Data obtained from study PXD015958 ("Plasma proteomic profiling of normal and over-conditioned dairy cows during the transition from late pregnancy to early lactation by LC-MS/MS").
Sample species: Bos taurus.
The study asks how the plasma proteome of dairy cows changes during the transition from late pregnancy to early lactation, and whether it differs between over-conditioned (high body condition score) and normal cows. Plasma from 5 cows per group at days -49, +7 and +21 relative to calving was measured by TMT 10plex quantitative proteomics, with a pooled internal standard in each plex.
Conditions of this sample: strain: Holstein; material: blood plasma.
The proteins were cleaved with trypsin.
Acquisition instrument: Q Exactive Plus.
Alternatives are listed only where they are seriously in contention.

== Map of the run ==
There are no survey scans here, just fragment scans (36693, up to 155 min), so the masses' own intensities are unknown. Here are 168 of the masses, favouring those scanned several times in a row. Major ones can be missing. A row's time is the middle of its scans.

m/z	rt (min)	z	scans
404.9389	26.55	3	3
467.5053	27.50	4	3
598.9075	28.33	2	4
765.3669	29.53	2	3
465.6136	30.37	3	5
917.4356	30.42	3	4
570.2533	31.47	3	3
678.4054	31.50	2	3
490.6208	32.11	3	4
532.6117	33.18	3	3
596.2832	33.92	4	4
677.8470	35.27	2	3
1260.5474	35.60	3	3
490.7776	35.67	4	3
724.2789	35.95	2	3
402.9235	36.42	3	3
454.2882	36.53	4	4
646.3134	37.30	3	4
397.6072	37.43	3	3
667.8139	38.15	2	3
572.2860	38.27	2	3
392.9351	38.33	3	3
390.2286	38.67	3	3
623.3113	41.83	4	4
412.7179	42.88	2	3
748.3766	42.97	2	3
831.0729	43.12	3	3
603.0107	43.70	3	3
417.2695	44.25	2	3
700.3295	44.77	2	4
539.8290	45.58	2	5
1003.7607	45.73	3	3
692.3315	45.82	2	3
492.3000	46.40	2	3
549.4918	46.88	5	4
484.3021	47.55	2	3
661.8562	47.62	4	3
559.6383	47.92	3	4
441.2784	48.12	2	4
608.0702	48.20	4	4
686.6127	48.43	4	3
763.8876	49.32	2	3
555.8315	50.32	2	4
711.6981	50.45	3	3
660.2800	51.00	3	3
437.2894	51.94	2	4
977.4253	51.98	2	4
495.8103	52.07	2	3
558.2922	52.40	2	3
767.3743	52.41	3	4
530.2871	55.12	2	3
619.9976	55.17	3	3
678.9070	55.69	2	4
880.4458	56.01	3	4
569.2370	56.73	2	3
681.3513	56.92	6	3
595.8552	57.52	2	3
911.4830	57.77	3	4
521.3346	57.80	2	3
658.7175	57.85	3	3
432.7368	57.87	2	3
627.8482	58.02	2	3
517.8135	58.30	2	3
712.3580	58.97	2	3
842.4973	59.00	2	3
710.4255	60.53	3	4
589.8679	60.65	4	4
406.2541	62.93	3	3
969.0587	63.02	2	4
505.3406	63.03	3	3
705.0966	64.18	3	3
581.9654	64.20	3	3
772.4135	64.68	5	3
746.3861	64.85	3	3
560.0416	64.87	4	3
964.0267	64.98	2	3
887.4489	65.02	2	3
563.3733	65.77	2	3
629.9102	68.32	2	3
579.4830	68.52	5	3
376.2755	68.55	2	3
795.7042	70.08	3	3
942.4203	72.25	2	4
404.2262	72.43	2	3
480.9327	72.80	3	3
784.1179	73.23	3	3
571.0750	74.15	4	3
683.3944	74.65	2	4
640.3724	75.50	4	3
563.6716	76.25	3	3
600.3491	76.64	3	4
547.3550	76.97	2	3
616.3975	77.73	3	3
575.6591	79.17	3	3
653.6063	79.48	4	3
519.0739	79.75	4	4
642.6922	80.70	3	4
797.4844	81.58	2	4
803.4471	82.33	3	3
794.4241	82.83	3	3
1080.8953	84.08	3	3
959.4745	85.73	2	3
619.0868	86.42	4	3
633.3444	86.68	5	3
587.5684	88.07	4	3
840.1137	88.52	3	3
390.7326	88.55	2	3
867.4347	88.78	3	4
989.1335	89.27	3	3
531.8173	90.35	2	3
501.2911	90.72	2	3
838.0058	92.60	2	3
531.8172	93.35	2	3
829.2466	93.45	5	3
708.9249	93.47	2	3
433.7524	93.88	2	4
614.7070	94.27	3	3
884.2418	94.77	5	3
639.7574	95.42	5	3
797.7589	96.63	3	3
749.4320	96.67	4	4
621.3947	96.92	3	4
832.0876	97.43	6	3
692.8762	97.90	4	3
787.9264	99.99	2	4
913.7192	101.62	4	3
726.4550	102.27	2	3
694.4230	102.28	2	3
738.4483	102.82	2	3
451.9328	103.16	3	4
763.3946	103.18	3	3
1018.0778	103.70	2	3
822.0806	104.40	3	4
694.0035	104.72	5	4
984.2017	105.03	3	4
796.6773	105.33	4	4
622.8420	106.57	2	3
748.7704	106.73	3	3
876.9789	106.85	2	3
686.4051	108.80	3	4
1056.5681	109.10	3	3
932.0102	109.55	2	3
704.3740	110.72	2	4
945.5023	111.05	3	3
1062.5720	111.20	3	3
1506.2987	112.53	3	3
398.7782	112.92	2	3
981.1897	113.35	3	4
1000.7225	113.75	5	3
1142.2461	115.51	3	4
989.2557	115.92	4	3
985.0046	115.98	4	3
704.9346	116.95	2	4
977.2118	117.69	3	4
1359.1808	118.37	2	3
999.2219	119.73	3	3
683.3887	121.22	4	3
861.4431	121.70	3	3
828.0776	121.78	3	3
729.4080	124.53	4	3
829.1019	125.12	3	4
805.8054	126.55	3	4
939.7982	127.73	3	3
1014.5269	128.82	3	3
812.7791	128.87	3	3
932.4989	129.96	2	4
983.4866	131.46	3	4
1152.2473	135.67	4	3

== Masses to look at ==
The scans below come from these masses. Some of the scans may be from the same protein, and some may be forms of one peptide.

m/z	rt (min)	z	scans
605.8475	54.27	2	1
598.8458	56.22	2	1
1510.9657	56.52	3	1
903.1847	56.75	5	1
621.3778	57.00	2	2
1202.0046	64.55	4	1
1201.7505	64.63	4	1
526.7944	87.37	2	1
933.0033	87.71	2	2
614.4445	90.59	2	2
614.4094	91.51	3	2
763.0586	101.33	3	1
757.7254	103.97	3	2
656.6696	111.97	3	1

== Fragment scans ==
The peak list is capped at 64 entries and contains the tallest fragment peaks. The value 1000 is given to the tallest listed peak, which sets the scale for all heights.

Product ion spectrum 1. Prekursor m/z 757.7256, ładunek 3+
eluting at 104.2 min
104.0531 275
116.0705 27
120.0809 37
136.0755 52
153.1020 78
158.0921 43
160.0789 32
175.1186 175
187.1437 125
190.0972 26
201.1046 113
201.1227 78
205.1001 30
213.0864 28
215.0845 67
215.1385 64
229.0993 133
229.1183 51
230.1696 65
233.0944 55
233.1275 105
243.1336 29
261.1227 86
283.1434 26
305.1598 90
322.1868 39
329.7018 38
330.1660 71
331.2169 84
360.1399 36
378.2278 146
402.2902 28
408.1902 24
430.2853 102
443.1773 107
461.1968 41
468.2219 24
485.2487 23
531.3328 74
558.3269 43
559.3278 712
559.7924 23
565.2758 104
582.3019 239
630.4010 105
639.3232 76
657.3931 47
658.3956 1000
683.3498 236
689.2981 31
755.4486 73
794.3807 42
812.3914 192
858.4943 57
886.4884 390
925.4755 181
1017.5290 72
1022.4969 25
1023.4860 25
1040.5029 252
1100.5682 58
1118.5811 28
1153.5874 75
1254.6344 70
Marked peaks: 175.1186 y1; 322.1868 y2; 485.2487 y3; 582.3019 y4; 683.3498 y5; 812.3914 y6; 925.4755 y7; 1040.5029 y8; 1153.5874 y9; 1254.6344 y10; 331.2169 b1; 430.2853 b2; 559.3278 b3; 658.3956 b4; 755.4486 b5; 886.4884 b6; 1017.5290 b7; 1118.5811 b8; 158.0921 y1-NH3; 305.1598 y2-NH3; 468.2219 y3-NH3; 565.2758 y4-NH3; 283.1434 y4-NH3 2+; 794.3807 y6-H2O; 1022.4969 y8-H2O; 1100.5682 b8-H2O; 402.2902 a2; 531.3328 a3; 630.4010 a4; 858.4943 a6; 187.1437 int(TL-CO); 201.1046 int(PM-CO); 201.1227 int(VE-CO); 205.1001 int(MT-CO); 215.0845 int(MT-H2O); 215.1385 int(TL); 229.0993 int(PM); 229.1183 int(VE); 233.0944 int(MT); 233.1275 int(PY-CO); 243.1336 int(LE); 261.1227 int(PY); 330.1660 int(TLD); 360.1399 int(PMM); 408.1902 int(PYF); 689.2981 int(PMMTLD); 104.0531 immonium M; 120.0809 immonium F; 136.0755 immonium Y; 230.1696 tag ion
Best candidate: [TMT6plex]-TVEVPMMTLDLETPYFR (confident)
Source protein: Serpin A3-1 (SERPINA3-1, Q9TTE1) (or a close relative)

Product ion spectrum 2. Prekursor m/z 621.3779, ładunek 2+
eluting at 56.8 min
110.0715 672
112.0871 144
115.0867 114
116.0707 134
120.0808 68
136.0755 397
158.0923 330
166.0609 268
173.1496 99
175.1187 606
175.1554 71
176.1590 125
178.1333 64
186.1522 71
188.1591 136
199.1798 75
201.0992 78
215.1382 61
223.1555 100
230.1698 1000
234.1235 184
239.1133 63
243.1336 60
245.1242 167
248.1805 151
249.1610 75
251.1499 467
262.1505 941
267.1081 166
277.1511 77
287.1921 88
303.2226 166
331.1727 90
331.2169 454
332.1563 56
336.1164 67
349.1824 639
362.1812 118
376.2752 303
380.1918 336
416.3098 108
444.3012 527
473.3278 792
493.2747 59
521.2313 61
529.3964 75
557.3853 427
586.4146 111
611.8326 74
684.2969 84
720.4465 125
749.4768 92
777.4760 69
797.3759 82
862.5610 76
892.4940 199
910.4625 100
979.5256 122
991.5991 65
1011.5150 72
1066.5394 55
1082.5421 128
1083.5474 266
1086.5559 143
Marked peaks: 376.2752 y1; 473.3278 y2; 586.4146 y3; 749.4768 y4; 862.5610 y5; 991.5991 y6; 251.1499 b2; 380.1918 b3; 493.2747 b4; 362.1812 b3-H2O; 223.1555 a2; 110.0715 immonium H; 136.0755 immonium Y; 230.1698 tag ion
Best candidate: IHELYLPK[TMT6plex] (confident)
Source protein: Serpin A3-1 (SERPINA3-1, Q9TTE1) (or a close relative)

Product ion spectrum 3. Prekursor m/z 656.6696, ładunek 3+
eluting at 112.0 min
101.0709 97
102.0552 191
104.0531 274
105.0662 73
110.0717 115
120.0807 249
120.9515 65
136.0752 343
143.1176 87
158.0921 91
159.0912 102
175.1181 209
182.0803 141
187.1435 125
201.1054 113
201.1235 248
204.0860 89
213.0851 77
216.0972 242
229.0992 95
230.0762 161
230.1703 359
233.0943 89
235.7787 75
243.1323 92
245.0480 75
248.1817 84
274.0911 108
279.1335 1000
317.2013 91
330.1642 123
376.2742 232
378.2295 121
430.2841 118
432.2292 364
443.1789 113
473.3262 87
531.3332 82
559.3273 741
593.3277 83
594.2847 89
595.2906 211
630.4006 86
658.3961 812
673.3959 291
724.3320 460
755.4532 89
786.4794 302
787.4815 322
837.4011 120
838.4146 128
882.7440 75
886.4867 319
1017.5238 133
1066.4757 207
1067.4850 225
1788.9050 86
Against scan 1, this peptide measures about 303.17 Da lighter. Recurring here: that scan's b2, b3, b4, b5, b6 and b7. Shifted by that mass: scan 1's y3 to 182.0803 (y1 here), y4 to 279.1335 (y2 here).
Marked peaks: 182.0803 y1; 279.1335 y2; 430.2841 b2; 559.3273 b3; 658.3961 b4; 755.4532 b5; 886.4867 b6; 1017.5238 b7; 531.3332 a3; 630.4006 a4; 330.1642 int(TLD); 102.0552 immonium E; 104.0531 immonium M; 136.0752 immonium Y; 230.1703 tag ion
Best candidate: [TMT6plex]-TVEVPMMTLDLETPY (confident)
Source protein: Serpin A3-1 (SERPINA3-1, Q9TTE1) (or a close relative)

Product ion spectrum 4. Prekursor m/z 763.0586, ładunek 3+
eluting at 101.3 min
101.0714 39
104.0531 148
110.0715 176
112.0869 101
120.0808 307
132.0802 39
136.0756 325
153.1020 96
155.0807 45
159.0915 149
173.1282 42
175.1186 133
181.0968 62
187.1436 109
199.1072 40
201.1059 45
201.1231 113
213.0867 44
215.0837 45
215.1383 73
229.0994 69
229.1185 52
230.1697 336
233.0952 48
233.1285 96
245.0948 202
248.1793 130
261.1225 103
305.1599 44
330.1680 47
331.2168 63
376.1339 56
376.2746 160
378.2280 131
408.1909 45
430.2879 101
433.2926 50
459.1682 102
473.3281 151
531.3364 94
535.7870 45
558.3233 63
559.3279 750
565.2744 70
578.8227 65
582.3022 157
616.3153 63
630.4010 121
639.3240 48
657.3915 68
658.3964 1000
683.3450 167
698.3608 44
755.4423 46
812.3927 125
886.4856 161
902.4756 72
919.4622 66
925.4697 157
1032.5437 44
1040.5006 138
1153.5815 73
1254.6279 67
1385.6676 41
Relative to scan 1, the neutral mass is about 16.00 Da heavier. Recurring here: scan 1's y1, y4, y5, y6, y7, y8, y9 and y10. Moved by the same mass: that scan's b6 to 902.4756.
Marked peaks: 175.1186 y1; 582.3022 y4; 683.3450 y5; 812.3927 y6; 925.4697 y7; 1040.5006 y8; 1153.5815 y9; 1254.6279 y10; 1385.6676 y11; 331.2168 b1; 430.2879 b2; 559.3279 b3; 658.3964 b4; 755.4423 b5; 902.4756 b6; 305.1599 y2-NH3; 565.2744 y4-NH3; 531.3364 a3; 630.4010 a4; 181.0968 int(TP-H2O); 187.1436 int(TL-CO); 199.1072 int(TP); 201.1231 int(VE-CO); 215.0837 int(MT-H2O); 215.1383 int(TL); 229.1185 int(VE); 233.0952 int(MT); 233.1285 int(PY-CO); 245.0948 int(PM[Oxidation]); 261.1225 int(PY); 376.1339 int(PM[Oxidation]M); 408.1909 int(PYF); 104.0531 immonium M; 112.0869 immonium R-NH3; 120.0808 immonium F; 136.0756 immonium Y; 230.1697 tag ion
Best candidate: [TMT6plex]-TVEVPM[Oxidation]MTLDLETPYFR (tentative); else [TMT6plex]-TVEVPMM[Oxidation]TLDLETPYFR (tentative)
Localization is not certain.
Source protein: Serpin A3-1 (SERPINA3-1, Q9TTE1) (or a close relative)

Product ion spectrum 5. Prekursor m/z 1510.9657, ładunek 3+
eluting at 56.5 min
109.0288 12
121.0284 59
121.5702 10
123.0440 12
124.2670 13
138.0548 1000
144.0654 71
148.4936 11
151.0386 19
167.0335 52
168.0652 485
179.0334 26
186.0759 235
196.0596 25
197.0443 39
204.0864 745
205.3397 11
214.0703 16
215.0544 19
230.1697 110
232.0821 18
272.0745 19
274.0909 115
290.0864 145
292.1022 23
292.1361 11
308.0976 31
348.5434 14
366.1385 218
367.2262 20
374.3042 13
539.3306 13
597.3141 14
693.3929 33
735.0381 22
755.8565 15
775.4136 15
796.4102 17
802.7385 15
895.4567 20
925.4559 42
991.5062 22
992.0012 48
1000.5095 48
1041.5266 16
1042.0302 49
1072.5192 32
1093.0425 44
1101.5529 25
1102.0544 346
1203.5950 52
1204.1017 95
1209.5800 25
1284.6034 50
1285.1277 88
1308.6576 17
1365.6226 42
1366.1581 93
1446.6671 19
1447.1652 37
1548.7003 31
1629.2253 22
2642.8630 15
Marked peaks: 367.2262 b1; 597.3141 b3; 796.4102 b5; 925.4559 b6; 1072.5192 b7; 1209.5800 b8; 1308.6576 b9; 755.8565 b11 2+; 138.0548 HexNAc fragment oxonium; 144.0654 HexNAc fragment oxonium; 168.0652 HexNAc-2H2O oxonium; 186.0759 HexNAc-H2O oxonium; 204.0864 HexNAc oxonium; 274.0909 NeuAc-H2O oxonium; 292.1022 NeuAc oxonium; 366.1385 HexHexNAc oxonium; 735.0381 Y1 3+; 802.7385 Y2 3+; 1000.5095 Y0 2+; 1102.0544 Y1 2+; 1203.5950 Y2 2+; 1284.6034 Y3 2+; 1446.6671 Y5 2+; 230.1697 tag ion; 1204.1017 Y2 2+ isotope; 1447.1652 Y5 2+ isotope
Best candidate: [TMT6plex]-HTEQAEFHVSDNK[TMT6plex] carrying about 2530 Da of N-glycan of unsettled composition, taking the precursor as the M+1 isotope peak (fairly confident)
Source protein: Serpin A3-1 (SERPINA3-1, Q9TTE1) (or a close relative)

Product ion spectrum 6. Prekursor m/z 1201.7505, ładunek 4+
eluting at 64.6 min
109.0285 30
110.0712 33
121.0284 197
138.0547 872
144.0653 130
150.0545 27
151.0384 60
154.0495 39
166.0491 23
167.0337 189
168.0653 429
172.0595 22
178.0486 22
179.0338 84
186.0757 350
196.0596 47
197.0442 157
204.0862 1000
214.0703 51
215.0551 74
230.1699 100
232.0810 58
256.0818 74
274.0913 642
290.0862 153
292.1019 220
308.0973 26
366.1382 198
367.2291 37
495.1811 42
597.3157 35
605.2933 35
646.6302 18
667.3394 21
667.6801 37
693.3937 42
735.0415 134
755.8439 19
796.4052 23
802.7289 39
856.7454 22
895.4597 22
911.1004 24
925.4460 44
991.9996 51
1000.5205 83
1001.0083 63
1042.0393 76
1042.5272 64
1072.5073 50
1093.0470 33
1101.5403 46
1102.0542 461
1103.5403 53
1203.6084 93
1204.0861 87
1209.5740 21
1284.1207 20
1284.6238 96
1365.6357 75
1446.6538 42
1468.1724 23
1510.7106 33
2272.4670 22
Marked peaks: 367.2291 b1; 597.3157 b3; 796.4052 b5; 925.4460 b6; 1072.5073 b7; 1209.5740 b8; 605.2933 b8 2+; 1510.7106 b11; 138.0547 HexNAc fragment oxonium; 144.0653 HexNAc fragment oxonium; 168.0653 HexNAc-2H2O oxonium; 186.0757 HexNAc-H2O oxonium; 204.0862 HexNAc oxonium; 274.0913 NeuAc-H2O oxonium; 292.1019 NeuAc oxonium; 366.1382 HexHexNAc oxonium; 667.3394 Y0 3+; 735.0415 Y1 3+; 802.7289 Y2 3+; 856.7454 Y3 3+; 1000.5205 Y0 2+; 1102.0542 Y1 2+; 1203.6084 Y2 2+; 1284.6238 Y3 2+; 1365.6357 Y4 2+; 1446.6538 Y5 2+; 110.0712 immonium H; 230.1699 tag ion; 667.6801 Y0 3+ isotope
Best candidate: [TMT6plex]-HTEQAEFHVSDNK[TMT6plex], glycosylated (about 2804 Da of glycan, composition uncertain) (fairly confident)
Source protein: Serpin A3-1 (SERPINA3-1, Q9TTE1) (or a close relative)

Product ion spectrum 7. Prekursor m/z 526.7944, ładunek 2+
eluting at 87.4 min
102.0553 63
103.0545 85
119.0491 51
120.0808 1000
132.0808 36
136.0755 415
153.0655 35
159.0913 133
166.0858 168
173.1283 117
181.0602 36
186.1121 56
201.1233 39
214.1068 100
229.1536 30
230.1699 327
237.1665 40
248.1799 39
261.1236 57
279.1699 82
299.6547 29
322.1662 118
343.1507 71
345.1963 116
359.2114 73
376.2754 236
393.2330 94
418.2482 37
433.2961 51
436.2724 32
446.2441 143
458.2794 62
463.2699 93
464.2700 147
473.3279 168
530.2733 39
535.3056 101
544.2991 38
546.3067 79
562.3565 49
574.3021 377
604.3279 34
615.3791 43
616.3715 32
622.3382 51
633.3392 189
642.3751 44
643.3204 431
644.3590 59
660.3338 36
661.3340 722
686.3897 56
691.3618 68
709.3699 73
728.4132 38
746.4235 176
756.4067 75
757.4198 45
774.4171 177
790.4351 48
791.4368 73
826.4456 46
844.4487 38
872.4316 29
Marked peaks: 166.0858 y1; 279.1699 y2; 345.1963 b1; 446.2441 b2; 574.3021 b3; 661.3340 b4; 774.4171 b5; 691.3618 y6-NH3; 643.3204 b4-H2O; 756.4067 b5-H2O; 418.2482 a2; 546.3067 a3; 633.3392 a4; 746.4235 a5; 173.1283 int(SI-CO); 201.1233 int(SI); 120.0808 immonium F; 230.1699 tag ion
Best candidate: [TMT6plex]-DTQSIIF (confident)
Source protein: Serpin A3-1 (SERPINA3-1, Q9TTE1) (or a close relative)

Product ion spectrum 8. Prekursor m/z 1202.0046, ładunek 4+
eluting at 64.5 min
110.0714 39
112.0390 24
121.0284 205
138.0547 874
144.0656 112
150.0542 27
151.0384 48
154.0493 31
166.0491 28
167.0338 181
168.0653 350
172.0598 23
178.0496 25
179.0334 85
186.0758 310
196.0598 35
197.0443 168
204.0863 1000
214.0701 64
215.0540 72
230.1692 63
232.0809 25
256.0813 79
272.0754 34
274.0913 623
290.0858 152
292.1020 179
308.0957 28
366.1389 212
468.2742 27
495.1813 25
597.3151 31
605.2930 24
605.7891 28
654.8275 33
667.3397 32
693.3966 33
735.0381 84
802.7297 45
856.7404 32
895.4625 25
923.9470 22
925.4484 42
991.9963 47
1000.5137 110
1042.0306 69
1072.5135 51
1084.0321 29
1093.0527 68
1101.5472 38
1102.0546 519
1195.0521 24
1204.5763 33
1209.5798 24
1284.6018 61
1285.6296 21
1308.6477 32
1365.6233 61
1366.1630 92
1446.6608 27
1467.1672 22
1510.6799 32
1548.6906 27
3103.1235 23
Marked peaks: 468.2742 b2; 597.3151 b3; 925.4484 b6; 1072.5135 b7; 1209.5798 b8; 605.2930 b8 2+; 1308.6477 b9; 654.8275 b9 2+; 138.0547 HexNAc fragment oxonium; 144.0656 HexNAc fragment oxonium; 168.0653 HexNAc-2H2O oxonium; 186.0758 HexNAc-H2O oxonium; 204.0863 HexNAc oxonium; 290.0858 NeuGc-H2O oxonium; 308.0957 NeuGc oxonium; 366.1389 HexHexNAc oxonium; 667.3397 Y0 3+; 735.0381 Y1 3+; 802.7297 Y2 3+; 856.7404 Y3 3+; 1000.5137 Y0 2+; 1102.0546 Y1 2+; 1446.6608 Y5 2+; 110.0714 immonium H; 230.1692 tag ion; 605.7891 b8 2+ isotope
Best candidate: [TMT6plex]-HTEQAEFHVSDNK[TMT6plex] with an N-glycan of about 2805 Da, composition not settled (fairly confident)
Source protein: Serpin A3-1 (SERPINA3-1, Q9TTE1) (or a close relative)

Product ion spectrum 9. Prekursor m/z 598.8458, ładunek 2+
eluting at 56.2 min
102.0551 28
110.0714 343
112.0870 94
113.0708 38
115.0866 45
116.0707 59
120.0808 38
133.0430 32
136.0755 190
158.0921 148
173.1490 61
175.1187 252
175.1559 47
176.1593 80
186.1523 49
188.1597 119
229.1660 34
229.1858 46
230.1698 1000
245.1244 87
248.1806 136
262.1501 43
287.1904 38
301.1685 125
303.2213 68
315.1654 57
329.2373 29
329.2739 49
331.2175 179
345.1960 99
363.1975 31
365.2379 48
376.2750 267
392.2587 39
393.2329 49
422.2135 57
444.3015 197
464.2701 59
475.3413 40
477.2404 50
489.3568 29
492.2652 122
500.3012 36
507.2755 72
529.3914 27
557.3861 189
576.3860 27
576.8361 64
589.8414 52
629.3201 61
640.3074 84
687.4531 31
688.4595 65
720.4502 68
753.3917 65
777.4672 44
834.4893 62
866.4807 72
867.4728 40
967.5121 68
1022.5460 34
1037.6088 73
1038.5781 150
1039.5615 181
Marked peaks: 175.1187 y1; 477.2404 y5; 640.3074 y6; 753.3917 y7; 866.4807 y8; 331.2175 b1; 444.3015 b2; 557.3861 b3; 720.4502 b4; 777.4672 b5; 158.0921 y1-NH3; 303.2213 a1; 529.3914 a3; 589.8414 p-H2O 2+; 112.0870 immonium R-NH3; 136.0755 immonium Y; 230.1698 tag ion
Best candidate: [TMT6plex]-TIIYGSTGR (fairly confident)

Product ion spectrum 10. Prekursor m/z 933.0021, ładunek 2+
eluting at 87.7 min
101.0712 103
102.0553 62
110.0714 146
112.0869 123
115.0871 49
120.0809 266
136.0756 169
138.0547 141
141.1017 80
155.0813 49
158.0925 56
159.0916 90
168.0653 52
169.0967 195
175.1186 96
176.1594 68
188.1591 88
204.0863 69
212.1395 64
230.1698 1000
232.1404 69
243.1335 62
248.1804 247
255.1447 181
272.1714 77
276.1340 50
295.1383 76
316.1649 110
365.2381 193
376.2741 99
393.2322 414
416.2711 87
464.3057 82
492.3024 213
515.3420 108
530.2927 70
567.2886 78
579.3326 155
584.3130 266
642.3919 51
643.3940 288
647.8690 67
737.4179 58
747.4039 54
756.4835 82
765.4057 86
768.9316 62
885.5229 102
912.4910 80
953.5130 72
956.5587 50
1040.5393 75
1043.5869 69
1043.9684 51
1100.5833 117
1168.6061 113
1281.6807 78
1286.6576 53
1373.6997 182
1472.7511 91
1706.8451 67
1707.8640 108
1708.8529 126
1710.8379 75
Marked peaks: 175.1186 y1; 272.1714 y2; 584.3130 y6; 953.5130 y9; 1100.5833 y10; 1286.6576 y11; 1373.6997 y12; 1472.7511 y13; 393.2322 b1; 492.3024 b2; 579.3326 b3; 765.4057 b4; 1040.5393 b6; 1168.6061 b7; 1281.6807 b8; 158.0925 y1-NH3; 255.1447 y2-NH3; 567.2886 y6-NH3; 747.4039 b4-H2O; 365.2381 a1; 464.3057 a2; 737.4179 a4; 141.1017 int(AP-CO); 155.0813 int(PG); 169.0967 int(AP); 276.1340 int(FQ); 101.0712 immonium Q; 112.0869 immonium R-NH3; 120.0809 immonium F; 136.0756 immonium Y; 159.0916 immonium W; 230.1698 tag ion
Best candidate: [TMT6plex]-YVSWFQQIPGSAPR (confident)
Source protein: Ig lamda chain variable region (A0A6B9SBQ0)

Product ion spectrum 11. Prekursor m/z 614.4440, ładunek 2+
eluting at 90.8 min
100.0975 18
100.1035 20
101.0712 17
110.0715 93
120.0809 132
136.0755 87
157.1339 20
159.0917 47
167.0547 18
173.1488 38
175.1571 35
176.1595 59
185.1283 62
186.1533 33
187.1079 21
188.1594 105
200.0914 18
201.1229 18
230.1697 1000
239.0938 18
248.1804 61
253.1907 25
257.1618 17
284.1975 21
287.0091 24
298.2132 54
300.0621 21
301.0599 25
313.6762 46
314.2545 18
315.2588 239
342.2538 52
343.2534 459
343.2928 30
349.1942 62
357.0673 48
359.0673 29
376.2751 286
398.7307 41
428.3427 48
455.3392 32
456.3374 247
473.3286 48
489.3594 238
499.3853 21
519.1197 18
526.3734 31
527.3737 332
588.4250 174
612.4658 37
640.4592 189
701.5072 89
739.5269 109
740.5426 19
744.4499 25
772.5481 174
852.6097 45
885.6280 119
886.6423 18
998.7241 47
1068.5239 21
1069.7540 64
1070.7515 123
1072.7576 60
Marked peaks: 376.2751 y1; 489.3594 y2; 588.4250 y3; 701.5072 y4; 772.5481 y5; 885.6280 y6; 343.2534 b1; 456.3374 b2; 527.3737 b3; 640.4592 b4; 739.5269 b5; 852.6097 b6; 315.2588 a1; 428.3427 a2; 612.4658 a4; 157.1339 int(IA-CO); 185.1283 int(IA); 284.1975 int(AIV); 298.2132 int(IAI); 230.1697 tag ion
Best candidate: [TMT6plex]-LIAIVLK[TMT6plex] (confident)
Source protein: Serpin A3-1 (SERPINA3-1, Q9TTE1) (or a close relative)

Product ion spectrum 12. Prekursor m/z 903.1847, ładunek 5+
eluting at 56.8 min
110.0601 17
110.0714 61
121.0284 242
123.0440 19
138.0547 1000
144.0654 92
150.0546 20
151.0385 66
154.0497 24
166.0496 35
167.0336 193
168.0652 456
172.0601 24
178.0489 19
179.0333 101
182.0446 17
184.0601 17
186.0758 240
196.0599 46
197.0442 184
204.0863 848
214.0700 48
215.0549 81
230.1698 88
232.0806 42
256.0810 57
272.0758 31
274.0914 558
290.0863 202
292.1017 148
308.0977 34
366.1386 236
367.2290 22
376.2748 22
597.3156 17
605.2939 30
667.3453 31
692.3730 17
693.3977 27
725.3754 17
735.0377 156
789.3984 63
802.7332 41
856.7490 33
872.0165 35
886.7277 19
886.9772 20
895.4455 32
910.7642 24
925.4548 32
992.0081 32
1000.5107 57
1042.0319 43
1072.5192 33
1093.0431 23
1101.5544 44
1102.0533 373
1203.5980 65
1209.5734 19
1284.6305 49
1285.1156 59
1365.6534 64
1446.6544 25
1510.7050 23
Marked peaks: 376.2748 y1; 692.3730 y4; 367.2290 b1; 597.3156 b3; 725.3754 b4; 925.4548 b6; 1072.5192 b7; 1209.5734 b8; 605.2939 b8 2+; 1510.7050 b11; 138.0547 HexNAc fragment oxonium; 144.0654 HexNAc fragment oxonium; 168.0652 HexNAc-2H2O oxonium; 186.0758 HexNAc-H2O oxonium; 204.0863 HexNAc oxonium; 274.0914 NeuAc-H2O oxonium; 290.0863 NeuGc-H2O oxonium; 292.1017 NeuAc oxonium; 308.0977 NeuGc oxonium; 366.1386 HexHexNAc oxonium; 667.3453 Y0 3+; 735.0377 Y1 3+; 802.7332 Y2 3+; 856.7490 Y3 3+; 910.7642 Y4 3+; 1000.5107 Y0 2+; 1102.0533 Y1 2+; 1203.5980 Y2 2+; 1284.6305 Y3 2+; 1365.6534 Y4 2+; 1446.6544 Y5 2+; 110.0714 immonium H; 230.1698 tag ion
Best candidate: [TMT6plex]-HTEQAEFHVSDN[Glycan:HexNAc4Hex5NeuAc2NeuGc1]K[TMT6plex] (fairly confident)
Source protein: Serpin A3-1 (SERPINA3-1, Q9TTE1) (or a close relative)

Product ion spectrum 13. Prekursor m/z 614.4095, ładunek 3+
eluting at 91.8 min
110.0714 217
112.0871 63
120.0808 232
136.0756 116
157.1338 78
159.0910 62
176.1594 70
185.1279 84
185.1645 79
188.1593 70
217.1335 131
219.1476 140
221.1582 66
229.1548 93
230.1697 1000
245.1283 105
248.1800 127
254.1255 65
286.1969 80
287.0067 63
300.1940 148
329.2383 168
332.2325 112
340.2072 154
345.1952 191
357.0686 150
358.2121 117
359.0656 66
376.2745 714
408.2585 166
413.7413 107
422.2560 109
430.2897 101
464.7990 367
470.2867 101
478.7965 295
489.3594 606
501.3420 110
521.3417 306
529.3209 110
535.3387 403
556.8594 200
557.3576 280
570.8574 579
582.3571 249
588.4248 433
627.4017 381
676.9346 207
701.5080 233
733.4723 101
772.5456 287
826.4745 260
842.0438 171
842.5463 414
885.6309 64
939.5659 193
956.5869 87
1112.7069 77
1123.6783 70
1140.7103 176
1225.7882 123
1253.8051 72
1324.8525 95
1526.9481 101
Relative to scan 11, the neutral mass is about 613.33 Da heavier. Shared peaks include that scan's y1, y2, y3, y4, y5 and y6. Shifted by that mass: scan 11's b1 to 956.5869 (b6 here), b3 to 1140.7103 (b8 here), b4 to 1253.8051 (b9 here).
Marked peaks: 376.2745 y1; 489.3594 y2; 588.4248 y3; 701.5080 y4; 772.5456 y5; 885.6309 y6; 329.2383 b1; 300.1940 b3 2+; 422.2560 b5 2+; 956.5869 b6; 478.7965 b6 2+; 535.3387 b7 2+; 1140.7103 b8; 570.8574 b8 2+; 1253.8051 b9; 627.4017 b9 2+; 676.9346 b10 2+; 733.4723 b11 2+; 582.3571 b3-NH3; 340.2072 b4-NH3 2+; 826.4745 b5-NH3; 413.7413 b5-NH3 2+; 939.5659 b6-NH3; 470.2867 b6-NH3 2+; 1123.6783 b8-NH3; 1112.7069 a8; 1225.7882 a9; 157.1338 int(IA-CO); 185.1279 int(IA); 217.1335 int(PF-CO); 245.1283 int(PF); 358.2121 int(PFL); 112.0871 immonium R-NH3; 120.0808 immonium F; 230.1697 tag ion
Best candidate: [TMT6plex]-VNRPFLIAIVLK[TMT6plex] (confident)
Source protein: Serpin A3-1 (SERPINA3-1, Q9TTE1)

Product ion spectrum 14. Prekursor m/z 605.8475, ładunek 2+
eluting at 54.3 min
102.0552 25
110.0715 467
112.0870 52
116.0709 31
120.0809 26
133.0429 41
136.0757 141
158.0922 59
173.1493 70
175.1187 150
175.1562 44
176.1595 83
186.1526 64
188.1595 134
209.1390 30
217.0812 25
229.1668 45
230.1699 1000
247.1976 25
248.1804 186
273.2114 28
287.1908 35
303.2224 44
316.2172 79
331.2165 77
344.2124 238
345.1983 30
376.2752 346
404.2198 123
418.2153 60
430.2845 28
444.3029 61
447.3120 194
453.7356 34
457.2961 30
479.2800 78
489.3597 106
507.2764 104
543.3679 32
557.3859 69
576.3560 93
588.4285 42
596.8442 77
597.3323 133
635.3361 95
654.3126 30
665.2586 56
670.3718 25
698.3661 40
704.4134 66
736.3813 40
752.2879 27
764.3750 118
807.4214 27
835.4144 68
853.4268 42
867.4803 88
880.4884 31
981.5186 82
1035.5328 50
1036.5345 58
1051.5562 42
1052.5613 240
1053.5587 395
Marked peaks: 175.1187 y1; 331.2165 y2; 444.3029 y3; 557.3859 y4; 404.2198 b1; 654.3126 b3; 880.4884 b5; 158.0922 y1-NH3; 596.8442 p-H2O 2+; 597.3323 p-NH3 2+; 112.0870 immonium R-NH3; 136.0757 immonium Y; 230.1699 tag ion
Best candidate: [TMT6plex]-C[Propionamide]SYLLRR (tentative)
Source protein: glucuronosyltransferase (LOC525484, A0A3Q1MXE3), if the peptide is right

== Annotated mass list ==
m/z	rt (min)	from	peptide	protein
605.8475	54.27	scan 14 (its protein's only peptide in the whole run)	[TMT6plex]-C[Propionamide]SYLLRR (only a guess)	glucuronosyltransferase (A0A3Q1MXE3), if the peptide is right (rests on one peptide)
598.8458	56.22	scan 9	[TMT6plex]-TIIYGSTGR	-
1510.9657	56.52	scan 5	[TMT6plex]-HTEQAEFHVSDNK[TMT6plex], glycosylated (about 2530 Da of glycan, composition uncertain), taking the precursor as the M+1 isotope peak	SERPINA3-1 (or a close relative)
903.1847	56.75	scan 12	[TMT6plex]-HTEQAEFHVSDN[Glycan:HexNAc4Hex5NeuAc2NeuGc1]K[TMT6plex]	SERPINA3-1 (or a close relative)
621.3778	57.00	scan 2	IHELYLPK[TMT6plex]	SERPINA3-1 (or a close relative)
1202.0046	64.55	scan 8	[TMT6plex]-HTEQAEFHVSDNK[TMT6plex] carrying about 2805 Da of N-glycan of unsettled composition	SERPINA3-1 (or a close relative)
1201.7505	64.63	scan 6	[TMT6plex]-HTEQAEFHVSDNK[TMT6plex] plus an N-glycan near 2804 Da; its composition is open	SERPINA3-1 (or a close relative)
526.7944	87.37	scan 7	[TMT6plex]-DTQSIIF	SERPINA3-1 (or a close relative)
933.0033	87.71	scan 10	[TMT6plex]-YVSWFQQIPGSAPR	Ig lamda chain variable region (A0A6B9SBQ0)
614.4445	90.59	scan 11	[TMT6plex]-LIAIVLK[TMT6plex]	SERPINA3-1 (or a close relative)
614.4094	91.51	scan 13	[TMT6plex]-VNRPFLIAIVLK[TMT6plex]	SERPINA3-1
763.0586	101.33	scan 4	[TMT6plex]-TVEVPM[Oxidation]MTLDLETPYFR (site uncertain)	SERPINA3-1 (or a close relative)
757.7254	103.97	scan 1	[TMT6plex]-TVEVPMMTLDLETPYFR	SERPINA3-1 (or a close relative)
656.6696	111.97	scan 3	[TMT6plex]-TVEVPMMTLDLETPY	SERPINA3-1 (or a close relative)

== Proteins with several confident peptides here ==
- Scans 1, 2, 3, 4, 5, 6, 7, 8, 11, 12 and 13: 7 peptides of Serpin A3-1 (SERPINA3-1, Q9TTE1). These scans cover residues 219-248, 301-308 and 383-401 of its 411 residues. 6 of the peptides could also come from a close relative.